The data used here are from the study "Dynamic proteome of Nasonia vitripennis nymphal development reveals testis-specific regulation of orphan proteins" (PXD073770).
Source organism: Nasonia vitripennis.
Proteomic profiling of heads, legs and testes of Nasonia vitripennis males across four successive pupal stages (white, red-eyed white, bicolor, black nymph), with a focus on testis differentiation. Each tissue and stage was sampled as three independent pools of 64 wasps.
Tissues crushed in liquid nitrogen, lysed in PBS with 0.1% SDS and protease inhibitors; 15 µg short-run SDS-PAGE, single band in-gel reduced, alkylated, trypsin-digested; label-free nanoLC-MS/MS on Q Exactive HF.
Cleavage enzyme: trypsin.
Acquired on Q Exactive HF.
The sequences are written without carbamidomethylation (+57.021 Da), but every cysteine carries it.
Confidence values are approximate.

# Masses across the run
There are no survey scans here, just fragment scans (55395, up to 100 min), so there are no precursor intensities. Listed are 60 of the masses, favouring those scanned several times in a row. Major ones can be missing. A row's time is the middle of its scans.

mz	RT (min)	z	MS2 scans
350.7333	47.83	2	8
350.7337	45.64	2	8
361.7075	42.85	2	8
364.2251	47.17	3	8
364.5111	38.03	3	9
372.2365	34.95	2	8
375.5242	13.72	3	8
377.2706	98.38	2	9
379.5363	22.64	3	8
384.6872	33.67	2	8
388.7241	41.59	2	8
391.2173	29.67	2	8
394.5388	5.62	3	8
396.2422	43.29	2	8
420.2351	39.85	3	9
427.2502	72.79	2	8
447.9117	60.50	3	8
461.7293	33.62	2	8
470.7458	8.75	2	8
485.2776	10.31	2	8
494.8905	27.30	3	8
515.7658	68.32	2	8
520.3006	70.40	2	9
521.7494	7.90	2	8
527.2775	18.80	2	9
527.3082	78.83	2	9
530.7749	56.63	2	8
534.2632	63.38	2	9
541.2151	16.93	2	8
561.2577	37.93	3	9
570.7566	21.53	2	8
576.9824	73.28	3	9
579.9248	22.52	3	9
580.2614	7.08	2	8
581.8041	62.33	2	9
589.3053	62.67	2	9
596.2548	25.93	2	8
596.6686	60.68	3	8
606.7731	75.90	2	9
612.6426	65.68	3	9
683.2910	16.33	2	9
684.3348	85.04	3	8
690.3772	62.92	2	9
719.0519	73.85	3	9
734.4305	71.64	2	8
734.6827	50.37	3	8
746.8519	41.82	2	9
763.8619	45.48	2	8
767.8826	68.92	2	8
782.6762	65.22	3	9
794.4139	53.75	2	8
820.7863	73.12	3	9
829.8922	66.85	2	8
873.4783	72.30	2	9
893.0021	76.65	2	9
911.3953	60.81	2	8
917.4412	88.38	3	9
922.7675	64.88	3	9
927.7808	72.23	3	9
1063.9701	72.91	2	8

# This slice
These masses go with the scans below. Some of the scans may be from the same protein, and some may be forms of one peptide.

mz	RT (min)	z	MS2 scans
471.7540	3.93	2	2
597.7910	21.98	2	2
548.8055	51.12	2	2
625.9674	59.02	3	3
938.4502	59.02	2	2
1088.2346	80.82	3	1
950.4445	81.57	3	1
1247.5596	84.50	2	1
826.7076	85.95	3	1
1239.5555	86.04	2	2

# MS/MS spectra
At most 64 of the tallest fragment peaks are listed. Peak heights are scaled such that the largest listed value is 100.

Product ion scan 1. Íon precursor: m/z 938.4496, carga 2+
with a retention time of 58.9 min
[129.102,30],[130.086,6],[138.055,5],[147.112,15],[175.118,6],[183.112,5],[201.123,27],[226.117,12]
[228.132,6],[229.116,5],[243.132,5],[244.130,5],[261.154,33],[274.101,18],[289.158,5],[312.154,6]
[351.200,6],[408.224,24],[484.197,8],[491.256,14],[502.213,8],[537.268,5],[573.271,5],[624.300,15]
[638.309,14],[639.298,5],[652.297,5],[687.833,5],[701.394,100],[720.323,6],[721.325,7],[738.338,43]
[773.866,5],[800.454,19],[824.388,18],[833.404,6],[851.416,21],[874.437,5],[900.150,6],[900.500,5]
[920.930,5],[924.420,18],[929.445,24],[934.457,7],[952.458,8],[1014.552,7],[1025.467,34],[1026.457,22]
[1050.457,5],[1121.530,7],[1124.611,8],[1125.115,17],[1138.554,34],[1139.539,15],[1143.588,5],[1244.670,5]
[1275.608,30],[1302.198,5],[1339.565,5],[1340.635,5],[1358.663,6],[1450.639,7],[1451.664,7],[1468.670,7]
Assignments: y1 +K at 147.112 | y2 +N at 261.154 | y3 +F at 408.224 | y4 +E at 537.268 | y5 +S at 624.300 | y7 +WN at 924.420 | y8 +T at 1025.467 | y10 +HL at 1275.608 | y10 2+ at 638.309 | y11 2+ +V at 687.833 | y13 2+ +GD at 773.866 | y14 2+ +T at 824.388 | b2 +EV at 229.116 | b5 +TGD at 502.213 | b7 +VH at 738.338 | b8 +L at 851.416 | b9 +T at 952.458 | b10 +W at 1138.554 | b13 +NSE at 1468.670 | y1-H2O at 129.102 | y1-NH3 at 130.086 | y2-NH3 at 244.130 | y6-NH3 at 721.325 | y9-NH3 at 1121.530 | b3-H2O at 312.154 | b5-H2O at 484.197 | b7-H2O at 720.323 | b8-H2O at 833.404 | b9-H2O at 934.457 | b13-H2O at 1450.639 | a2 at 201.123 | precursor-H2O 2+ at 929.445 | internal TGD at 274.101
Interpretation: EVTGDVHLTWNSEFNK - 99%
From: Apolipophorins (100120378, A0A7M7G5E8)

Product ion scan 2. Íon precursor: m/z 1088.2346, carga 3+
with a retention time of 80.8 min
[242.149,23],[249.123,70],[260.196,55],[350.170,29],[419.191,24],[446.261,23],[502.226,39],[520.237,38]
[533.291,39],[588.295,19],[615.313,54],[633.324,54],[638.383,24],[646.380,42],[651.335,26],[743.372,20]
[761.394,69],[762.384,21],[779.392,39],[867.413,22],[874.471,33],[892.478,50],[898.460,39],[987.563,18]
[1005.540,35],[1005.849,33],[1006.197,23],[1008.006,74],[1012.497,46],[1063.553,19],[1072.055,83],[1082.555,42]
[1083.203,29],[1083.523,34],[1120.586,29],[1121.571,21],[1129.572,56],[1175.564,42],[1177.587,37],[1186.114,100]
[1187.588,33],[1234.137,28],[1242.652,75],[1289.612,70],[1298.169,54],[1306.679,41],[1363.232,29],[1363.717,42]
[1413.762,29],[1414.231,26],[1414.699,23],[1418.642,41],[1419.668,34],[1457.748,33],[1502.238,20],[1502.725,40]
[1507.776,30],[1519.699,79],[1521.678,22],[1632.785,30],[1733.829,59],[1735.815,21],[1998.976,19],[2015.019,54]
Assignments: y2 +LK at 260.196 | y4 +GE at 446.261 | y5 +S at 533.291 | y6 +L at 646.380 | y7 +D at 761.394 | y8 +H at 898.460 | y9 +N at 1012.497 | y10 +Y at 1175.564 | y10 2+ at 588.295 | y11 +N at 1289.612 | y12 +E at 1418.642 | y13 +T at 1519.699 | y14 +L at 1632.785 | y15 +T at 1733.829 | y15 2+ at 867.413 | y18 +PAI at 2015.019 | y18 2+ at 1008.006 | y19 2+ +K at 1072.055 | y20 2+ +D at 1129.572 | y21 2+ +L at 1186.114 | y22 2+ +I at 1242.652 | y23 2+ +Q at 1306.679 | y24 2+ +L at 1363.232 | y25 2+ +T at 1413.762 | y27 2+ +TS at 1507.776 | b2 +TF at 249.123 | b3 +T at 350.170 | b6 +STL at 651.335 | b7 +Q at 779.392 | b8 +I at 892.478 | b10 +LD at 1120.586 | b27 2+ at 1502.238 | y19-NH3 2+ at 1063.553 | y21-NH3 2+ at 1177.587 | y22-NH3 2+ at 1234.137 | y23-NH3 2+ at 1298.169 | b4-H2O at 419.191 | b5-H2O at 520.237 | b6-H2O at 633.324 | b8-H2O at 874.471 | precursor-NH3 3+ at 1082.555 | internal LQ at 242.149
Interpretation: TFTSTLQILDKPAITLTENYNHDLSGELK - 99%
From: Apolipophorins (100120378, A0A7M7G5E8)

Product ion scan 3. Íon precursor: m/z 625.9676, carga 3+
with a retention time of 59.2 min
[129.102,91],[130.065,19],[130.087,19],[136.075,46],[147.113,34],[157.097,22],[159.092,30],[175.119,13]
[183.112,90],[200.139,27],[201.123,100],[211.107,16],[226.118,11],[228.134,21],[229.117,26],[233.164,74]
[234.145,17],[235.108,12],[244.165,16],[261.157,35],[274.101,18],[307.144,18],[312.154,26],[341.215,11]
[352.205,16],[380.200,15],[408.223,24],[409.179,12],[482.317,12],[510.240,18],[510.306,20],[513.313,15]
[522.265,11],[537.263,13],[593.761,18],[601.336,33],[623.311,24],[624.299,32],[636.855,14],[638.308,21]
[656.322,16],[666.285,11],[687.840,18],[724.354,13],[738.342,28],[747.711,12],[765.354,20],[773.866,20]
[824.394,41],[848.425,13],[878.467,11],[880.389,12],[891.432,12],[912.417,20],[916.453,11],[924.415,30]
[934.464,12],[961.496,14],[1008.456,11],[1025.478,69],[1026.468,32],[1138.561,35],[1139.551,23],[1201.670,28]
The same neutral mass as scan 1, at another charge and at about the same time. Shared peaks include that scan's y4, y5, y7, y8, y10 2+, y11 2+, y13 2+ and y14 2+.
Assignments: y1 +K at 147.113 | y2 +N at 261.157 | y3 +F at 408.223 | y4 +E at 537.263 | y5 +S at 624.299 | y7 +WN at 924.415 | y8 +T at 1025.478 | y10 2+ +HL at 638.308 | y11 2+ +V at 687.840 | y13 2+ +GD at 773.866 | y14 2+ +T at 824.394 | b2 +EV at 229.117 | b7 at 738.342 | b10 +LTW at 1138.561 | y1-H2O at 129.102 | y1-NH3 at 130.087 | y8-NH3 at 1008.456 | y13-NH3 2+ at 765.354 | b2-H2O at 211.107 | b3-H2O at 312.154 | b9-H2O at 934.464 | a2 at 201.123 | internal TGD at 274.101 | internal GDVH at 409.179 | immonium W at 159.092
Interpretation: EVTGDVHLTWNSEFNK - 99%
From: Apolipophorins (100120378, A0A7M7G5E8)

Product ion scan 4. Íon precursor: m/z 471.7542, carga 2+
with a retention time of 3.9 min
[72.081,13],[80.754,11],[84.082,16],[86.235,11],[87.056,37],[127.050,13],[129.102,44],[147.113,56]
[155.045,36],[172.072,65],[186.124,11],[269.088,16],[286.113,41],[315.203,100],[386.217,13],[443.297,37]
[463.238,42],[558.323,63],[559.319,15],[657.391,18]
Assignments: y1 +K at 147.113 | y3 +PA at 315.203 | y4 +K at 443.297 | y5 +D at 558.323 | y6 +V at 657.391 | y7 2+ +N at 386.217 | b2 +GN at 172.072 | b3 +N at 286.113 | y1-H2O at 129.102 | b2-NH3 at 155.045 | b3-NH3 at 269.088 | precursor-NH3 2+ at 463.238 | immonium V at 72.081 | immonium K-NH3 at 84.082 | immonium N at 87.056
Interpretation: GNNVDKPAK - 99%
From: Apolipophorins (100120378, A0A7M7G5E8)

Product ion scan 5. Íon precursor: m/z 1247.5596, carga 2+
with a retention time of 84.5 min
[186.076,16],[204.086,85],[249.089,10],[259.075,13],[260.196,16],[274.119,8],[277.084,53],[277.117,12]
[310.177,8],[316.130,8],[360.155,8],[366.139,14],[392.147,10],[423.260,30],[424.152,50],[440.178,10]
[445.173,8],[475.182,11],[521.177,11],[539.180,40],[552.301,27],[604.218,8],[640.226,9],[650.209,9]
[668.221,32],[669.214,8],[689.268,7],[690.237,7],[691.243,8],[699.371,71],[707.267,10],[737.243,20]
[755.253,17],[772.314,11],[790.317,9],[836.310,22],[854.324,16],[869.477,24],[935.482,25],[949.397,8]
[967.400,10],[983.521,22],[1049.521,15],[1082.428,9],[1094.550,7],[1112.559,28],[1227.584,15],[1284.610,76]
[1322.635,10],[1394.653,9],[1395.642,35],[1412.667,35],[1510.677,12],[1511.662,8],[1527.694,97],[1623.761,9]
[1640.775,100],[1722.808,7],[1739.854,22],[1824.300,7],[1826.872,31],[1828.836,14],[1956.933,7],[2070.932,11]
Assignments: y2 +IK at 260.196 | y3 +Y at 423.260 | y4 +E at 552.301 | y5 +F at 699.371 | y7 +GI at 869.477 | y8 +N at 983.521 | y9 +E at 1112.559 | y10 +D at 1227.584 | y11 +G at 1284.610 | y12 +Q at 1412.667 | y13 +D at 1527.694 | y14 +L at 1640.775 | y15 +V at 1739.854 | y16 +S at 1826.872 | y18 +DE at 2070.932 | b2 +M[Oxidation]E at 277.084 | b3 +F at 424.152 | b4 +D at 539.180 | b5 +E at 668.221 | b6 +S at 755.253 | b7 +V at 854.324 | b8 +L at 967.400 | b9 +D at 1082.428 | y9-H2O at 1094.550 | y12-H2O at 1394.653 | y12-NH3 at 1395.642 | y13-NH3 at 1510.677 | y14-NH3 at 1623.761 | y15-NH3 at 1722.808 | b2-H2O at 259.075 | b3-CH4SO at 360.155 | b4-CH4SO at 475.182 | b5-H2O at 650.209 | b6-H2O at 737.243 | b7-H2O at 836.310 | b8-H2O at 949.397 | a2 at 249.089 | a5 at 640.226 | internal EF at 277.117 | internal EFD at 392.147 | internal FEY at 440.178
Interpretation: M[Oxidation]EFDESVLDQGDENGIFEYIK - 90%
From: Apolipophorins (100120378, A0A7M7G5E8)

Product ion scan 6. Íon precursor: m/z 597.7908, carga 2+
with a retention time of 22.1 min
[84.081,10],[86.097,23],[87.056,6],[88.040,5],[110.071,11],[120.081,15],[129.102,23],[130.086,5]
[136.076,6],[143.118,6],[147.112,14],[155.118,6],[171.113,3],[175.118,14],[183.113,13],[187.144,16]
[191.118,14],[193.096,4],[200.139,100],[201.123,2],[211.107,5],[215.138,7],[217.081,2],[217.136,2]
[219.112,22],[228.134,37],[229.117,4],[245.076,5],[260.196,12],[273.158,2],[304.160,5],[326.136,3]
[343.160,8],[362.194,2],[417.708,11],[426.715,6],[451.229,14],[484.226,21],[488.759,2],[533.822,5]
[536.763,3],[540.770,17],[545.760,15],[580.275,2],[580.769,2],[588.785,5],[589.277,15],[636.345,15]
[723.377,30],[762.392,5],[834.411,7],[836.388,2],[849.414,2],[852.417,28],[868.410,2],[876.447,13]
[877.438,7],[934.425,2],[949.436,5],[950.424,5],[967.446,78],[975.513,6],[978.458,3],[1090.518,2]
Assignments: y1 +R at 175.118 | y2 +E at 304.160 | y3 +F at 451.229 | y5 +GK at 636.345 | y6 +S at 723.377 | y6 2+ at 362.194 | y7 +E at 852.417 | y7 2+ at 426.715 | y8 +D at 967.446 | y8 2+ at 484.226 | y9 2+ +L at 540.770 | b2 +NL at 228.134 | b3 +D at 343.160 | y7-H2O at 834.411 | y7-H2O 2+ at 417.708 | y8-H2O at 949.436 | y8-NH3 at 950.424 | b2-NH3 at 211.107 | b3-NH3 at 326.136 | a1 at 87.056 | a2 at 200.139 | precursor-H2O 2+ at 588.785 | precursor-NH3 2+ at 589.277 | internal LD-CO at 201.123 | internal ES at 217.081 | internal LD at 229.117 | internal DE at 245.076 | immonium K-NH3 at 84.081 | immonium L/I at 86.097 | immonium D at 88.040 | immonium F at 120.081
Interpretation: NLDESGKFER - 99%
From: Apolipophorins (100120378, A0A7M7G5E8)

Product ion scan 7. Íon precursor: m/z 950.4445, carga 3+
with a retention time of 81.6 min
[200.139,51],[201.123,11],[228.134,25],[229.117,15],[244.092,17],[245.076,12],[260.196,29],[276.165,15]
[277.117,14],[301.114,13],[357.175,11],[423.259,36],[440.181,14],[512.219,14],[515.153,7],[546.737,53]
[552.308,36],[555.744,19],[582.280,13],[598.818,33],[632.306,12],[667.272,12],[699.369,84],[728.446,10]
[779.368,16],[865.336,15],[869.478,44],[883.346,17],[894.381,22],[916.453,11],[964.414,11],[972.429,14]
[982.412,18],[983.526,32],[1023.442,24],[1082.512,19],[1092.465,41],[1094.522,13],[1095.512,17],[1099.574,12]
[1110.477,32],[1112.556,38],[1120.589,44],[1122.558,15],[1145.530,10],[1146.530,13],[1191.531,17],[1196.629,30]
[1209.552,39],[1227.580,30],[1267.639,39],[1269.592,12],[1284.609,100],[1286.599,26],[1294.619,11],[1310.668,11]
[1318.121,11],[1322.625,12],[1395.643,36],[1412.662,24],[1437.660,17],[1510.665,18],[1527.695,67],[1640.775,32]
Relative to scan 5, the neutral mass is about 355.21 Da heavier. The peaks in common include scan 5's y7, y8, y9, y10, y11, y12, y13 and y14. Shifted by that mass: that scan's b2 to 632.306 (b5 here), b3 to 779.368 (b6 here), b5 to 1023.442 (b8 here), b6 to 1110.477 (b9 here), b7 to 1209.552 (b10 here).
Assignments: y2 +IK at 260.196 | y3 +Y at 423.259 | y4 +E at 552.308 | y5 +F at 699.369 | y7 +GI at 869.478 | y8 +N at 983.526 | y9 +E at 1112.556 | y10 +D at 1227.580 | y11 +G at 1284.609 | y12 +Q at 1412.662 | y13 +D at 1527.695 | y14 +L at 1640.775 | b2 +NI at 228.134 | b5 +KM[Oxidation]E at 632.306 | b6 +F at 779.368 | b8 +DE at 1023.442 | b8 2+ at 512.219 | b9 +S at 1110.477 | b9 2+ at 555.744 | b10 +V at 1209.552 | b11 +L at 1322.625 | b12 +D at 1437.660 | y12-NH3 at 1395.643 | y13-NH3 at 1510.665 | b9-H2O at 1092.465 | b9-H2O 2+ at 546.737 | b10-H2O at 1191.531 | b17-NH3 2+ at 982.412 | a2 at 200.139 | internal LD-CO at 201.123 | internal LD at 229.117 | internal DQ at 244.092 | internal DE at 245.076 | internal EF at 277.117 | internal DQG at 301.114 | internal LDQ at 357.175 | internal FEY at 440.181
Interpretation: NIKM[Oxidation]EFDESVLDQGDENGIFEYIK - 99%
From: Apolipophorins (100120378, A0A7M7G5E8)

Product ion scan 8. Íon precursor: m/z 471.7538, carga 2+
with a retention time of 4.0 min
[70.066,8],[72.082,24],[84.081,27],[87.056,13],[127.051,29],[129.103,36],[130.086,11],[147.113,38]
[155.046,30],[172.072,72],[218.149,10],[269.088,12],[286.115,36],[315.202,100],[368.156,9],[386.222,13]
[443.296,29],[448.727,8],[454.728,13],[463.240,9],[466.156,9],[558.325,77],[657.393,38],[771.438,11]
The same precursor as scan 4 and at about the same time. Recurring here: scan 4's b2, b3, y1, y3, y4, y5, y6 and y7 2+.
Assignments: y1 +K at 147.113 | y2 +A at 218.149 | y3 +P at 315.202 | y4 +K at 443.296 | y5 +D at 558.325 | y6 +V at 657.393 | y7 +N at 771.438 | y7 2+ at 386.222 | b2 +GN at 172.072 | b3 +N at 286.115 | y1-H2O at 129.103 | y1-NH3 at 130.086 | b2-NH3 at 155.046 | b3-NH3 at 269.088 | b4-NH3 at 368.156 | precursor-NH3 2+ at 463.240 | immonium P at 70.066 | immonium V at 72.082 | immonium K-NH3 at 84.081 | immonium N at 87.056
Interpretation: GNNVDKPAK - 99%
From: Apolipophorins (100120378, A0A7M7G5E8)

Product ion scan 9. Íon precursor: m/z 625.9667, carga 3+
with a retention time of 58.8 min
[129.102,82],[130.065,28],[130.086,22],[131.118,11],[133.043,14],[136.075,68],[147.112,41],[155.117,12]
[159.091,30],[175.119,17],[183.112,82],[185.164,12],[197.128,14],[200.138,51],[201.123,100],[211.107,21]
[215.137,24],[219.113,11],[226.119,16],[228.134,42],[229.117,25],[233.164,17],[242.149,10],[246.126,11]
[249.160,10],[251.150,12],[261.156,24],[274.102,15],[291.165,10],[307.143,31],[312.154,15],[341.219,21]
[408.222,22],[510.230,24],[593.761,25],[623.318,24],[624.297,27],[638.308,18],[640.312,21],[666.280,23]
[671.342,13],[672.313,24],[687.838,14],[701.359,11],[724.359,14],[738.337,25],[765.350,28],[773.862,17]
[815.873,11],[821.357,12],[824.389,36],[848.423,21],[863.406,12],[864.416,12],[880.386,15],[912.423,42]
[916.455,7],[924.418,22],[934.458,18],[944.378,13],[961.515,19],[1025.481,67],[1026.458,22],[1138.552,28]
Same precursor as scan 3 and at about the same time. Recurring here: that scan's y3, y5, y7, y8, y10 2+, y11 2+, y13 2+ and y14 2+.
Assignments: y1 +K at 147.112 | y2 +N at 261.156 | y3 +F at 408.222 | y5 +SE at 624.297 | y7 +WN at 924.418 | y8 +T at 1025.481 | y10 2+ +HL at 638.308 | y11 2+ +V at 687.838 | y13 2+ +GD at 773.862 | y14 2+ +T at 824.389 | b2 +EV at 229.117 | b7 at 738.337 | b10 +LTW at 1138.552 | y1-H2O at 129.102 | y1-NH3 at 130.086 | y13-NH3 2+ at 765.350 | y14-NH3 2+ at 815.873 | b2-H2O at 211.107 | b3-H2O at 312.154 | b9-H2O at 934.458 | a2 at 201.123 | internal TGD at 274.102 | immonium W at 159.091
Interpretation: EVTGDVHLTWNSEFNK - 99%
From: Apolipophorins (100120378, A0A7M7G5E8)

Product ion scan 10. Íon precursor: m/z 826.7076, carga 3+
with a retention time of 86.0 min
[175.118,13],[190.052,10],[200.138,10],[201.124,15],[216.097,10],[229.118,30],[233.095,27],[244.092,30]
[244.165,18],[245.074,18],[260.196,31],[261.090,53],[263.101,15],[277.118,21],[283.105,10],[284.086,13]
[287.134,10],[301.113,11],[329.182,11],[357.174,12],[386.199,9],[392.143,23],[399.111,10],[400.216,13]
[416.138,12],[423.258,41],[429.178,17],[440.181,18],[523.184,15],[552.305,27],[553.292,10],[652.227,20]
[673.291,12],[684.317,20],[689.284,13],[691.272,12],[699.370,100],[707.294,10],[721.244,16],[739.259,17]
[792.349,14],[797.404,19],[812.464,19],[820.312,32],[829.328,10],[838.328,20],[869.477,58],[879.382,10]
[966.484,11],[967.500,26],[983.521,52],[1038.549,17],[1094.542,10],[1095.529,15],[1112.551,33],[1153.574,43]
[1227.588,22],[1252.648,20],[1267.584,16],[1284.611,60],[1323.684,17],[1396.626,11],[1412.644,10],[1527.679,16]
Relative to scan 5, the neutral mass is about 16.00 Da lighter. Recurring here: scan 5's y4, y5, y7, y8, y9, y10, y11 and y13. Moved by the same mass: that scan's b4 to 523.184, b5 to 652.227, b6 to 739.259, b7 to 838.328.
Assignments: y2 +IK at 260.196 | y3 +Y at 423.258 | y4 +E at 552.305 | y5 +F at 699.370 | y7 +GI at 869.477 | y8 +N at 983.521 | y9 +E at 1112.551 | y10 +D at 1227.588 | y11 +G at 1284.611 | y13 +DQ at 1527.679 | b2 +ME at 261.090 | b4 +FD at 523.184 | b5 +E at 652.227 | b6 +S at 739.259 | b7 +V at 838.328 | y8-NH3 at 966.484 | y9-H2O at 1094.542 | y9-NH3 at 1095.529 | y11-NH3 at 1267.584 | b6-H2O at 721.244 | b7-H2O at 820.312 | a2 at 233.095 | internal DQ-CO at 216.097 | internal LD at 229.118 | internal DQ at 244.092 | internal FD at 263.101 | internal EF at 277.118 | internal DQG at 301.113 | internal LDQ at 357.174 | internal EFD at 392.143 | internal DQGD at 416.138 | internal FEY at 440.181
Interpretation: MEFDESVLDQGDENGIFEYIK - 99%
From: Apolipophorins (100120378, A0A7M7G5E8)
Apparently also in the isolation window: ISQAVDAGIIFSTDSK, 2+, precursor 826.43. Ions: b2 at 201.124 | b3 at 329.182 | b4 at 400.216 | y6 at 684.317 | y7 at 797.404 | y10 at 1038.549 | y11 at 1153.574 | y12 at 1252.648 | y13 at 1323.684

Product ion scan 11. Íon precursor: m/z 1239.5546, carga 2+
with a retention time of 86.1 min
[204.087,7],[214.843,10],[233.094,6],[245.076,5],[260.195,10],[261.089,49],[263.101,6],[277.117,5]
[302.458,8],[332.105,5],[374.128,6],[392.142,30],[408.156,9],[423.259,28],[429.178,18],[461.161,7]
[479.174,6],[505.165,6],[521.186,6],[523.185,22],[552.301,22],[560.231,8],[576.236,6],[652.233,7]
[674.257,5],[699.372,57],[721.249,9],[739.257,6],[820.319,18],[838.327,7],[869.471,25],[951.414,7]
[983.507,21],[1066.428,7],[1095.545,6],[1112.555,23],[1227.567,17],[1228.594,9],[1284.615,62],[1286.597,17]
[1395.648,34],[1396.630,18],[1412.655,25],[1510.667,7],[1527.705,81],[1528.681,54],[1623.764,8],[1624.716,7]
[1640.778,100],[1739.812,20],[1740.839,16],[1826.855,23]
Same neutral mass as scan 10, in a different charge state and at about the same time. Recurring here: scan 10's y4, y5, y7, y8, y9, y10, y11 and y13.
Assignments: y2 +IK at 260.195 | y3 +Y at 423.259 | y4 +E at 552.301 | y5 +F at 699.372 | y7 +GI at 869.471 | y8 +N at 983.507 | y9 +E at 1112.555 | y10 +D at 1227.567 | y11 +G at 1284.615 | y12 +Q at 1412.655 | y13 +D at 1527.705 | y14 +L at 1640.778 | y16 +SV at 1826.855 | b2 +ME at 261.089 | b3 +F at 408.156 | b4 +D at 523.185 | b5 +E at 652.233 | b6 +S at 739.257 | b7 +V at 838.327 | b8 +L at 951.414 | b9 +D at 1066.428 | y9-NH3 at 1095.545 | y12-NH3 at 1395.648 | y13-NH3 at 1510.667 | y14-NH3 at 1623.764 | b6-H2O at 721.249 | b7-H2O at 820.319 | a2 at 233.094 | internal DE at 245.076 | internal FD at 263.101 | internal EF at 277.117 | internal DES at 332.105 | internal EFD at 392.142 | internal FDES at 479.174 | internal EFDE at 521.186
Interpretation: MEFDESVLDQGDENGIFEYIK - 99%
From: Apolipophorins (100120378, A0A7M7G5E8)

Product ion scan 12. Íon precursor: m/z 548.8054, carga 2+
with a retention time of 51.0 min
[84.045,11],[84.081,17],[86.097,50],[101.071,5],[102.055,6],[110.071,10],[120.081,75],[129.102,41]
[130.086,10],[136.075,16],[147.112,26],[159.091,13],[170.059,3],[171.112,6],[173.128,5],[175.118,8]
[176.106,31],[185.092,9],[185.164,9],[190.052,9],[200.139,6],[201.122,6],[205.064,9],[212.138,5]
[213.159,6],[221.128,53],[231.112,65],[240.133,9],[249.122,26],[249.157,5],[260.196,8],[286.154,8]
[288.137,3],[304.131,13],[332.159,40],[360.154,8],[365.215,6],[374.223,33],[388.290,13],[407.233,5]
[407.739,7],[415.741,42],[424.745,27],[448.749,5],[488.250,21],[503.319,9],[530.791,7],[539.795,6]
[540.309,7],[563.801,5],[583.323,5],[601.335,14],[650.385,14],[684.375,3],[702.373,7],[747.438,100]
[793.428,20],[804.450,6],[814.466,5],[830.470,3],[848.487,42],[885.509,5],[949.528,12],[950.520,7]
Assignments: y1 +K at 147.112 | y2 +L at 260.196 | y3 +K at 388.290 | y4 +D at 503.319 | y5 +F at 650.385 | y6 +P at 747.438 | y6 2+ at 374.223 | y7 +T at 848.487 | y7 2+ at 424.745 | y8 +T at 949.528 | b2 +FT at 249.122 | y1-H2O at 129.102 | y1-NH3 at 130.086 | y6-H2O 2+ at 365.215 | y7-H2O at 830.470 | y7-H2O 2+ at 415.741 | b2-H2O at 231.112 | b3-H2O at 332.159 | a2 at 221.128 | precursor-H2O 2+ at 539.795 | internal PFD at 360.154 | internal PFDK at 488.250 | internal PFDKL at 601.335 | immonium K-NH3 at 84.081 | immonium L/I at 86.097 | immonium F at 120.081
Interpretation: FTTPFDKLK - 99%
From: Apolipophorins (100120378, A0A7M7G5E8)

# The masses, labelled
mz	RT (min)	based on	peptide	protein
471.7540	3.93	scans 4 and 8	GNNVDKPAK	Apolipophorins (A0A7M7G5E8)
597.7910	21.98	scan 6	NLDESGKFER	Apolipophorins (A0A7M7G5E8)
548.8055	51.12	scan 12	FTTPFDKLK	Apolipophorins (A0A7M7G5E8)
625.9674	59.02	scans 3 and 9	EVTGDVHLTWNSEFNK	Apolipophorins (A0A7M7G5E8)
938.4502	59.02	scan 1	EVTGDVHLTWNSEFNK	Apolipophorins (A0A7M7G5E8)
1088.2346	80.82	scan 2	TFTSTLQILDKPAITLTENYNHDLSGELK	Apolipophorins (A0A7M7G5E8)
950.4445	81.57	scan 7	NIKM[Oxidation]EFDESVLDQGDENGIFEYIK	Apolipophorins (A0A7M7G5E8)
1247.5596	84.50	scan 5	M[Oxidation]EFDESVLDQGDENGIFEYIK	Apolipophorins (A0A7M7G5E8)
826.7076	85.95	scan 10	MEFDESVLDQGDENGIFEYIK	Apolipophorins (A0A7M7G5E8)
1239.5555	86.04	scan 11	MEFDESVLDQGDENGIFEYIK	Apolipophorins (A0A7M7G5E8)

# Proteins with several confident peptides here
- Scans 1, 2, 3, 4, 5, 6, 7, 8, 9, 10, 11 and 12: 7 peptides of Apolipophorins (100120378, A0A7M7G5E8). These scans cover residues 1690-1698, 1714-1737, 1762-1800, 1814-1829 and 1836-1844 of its 3385 residues.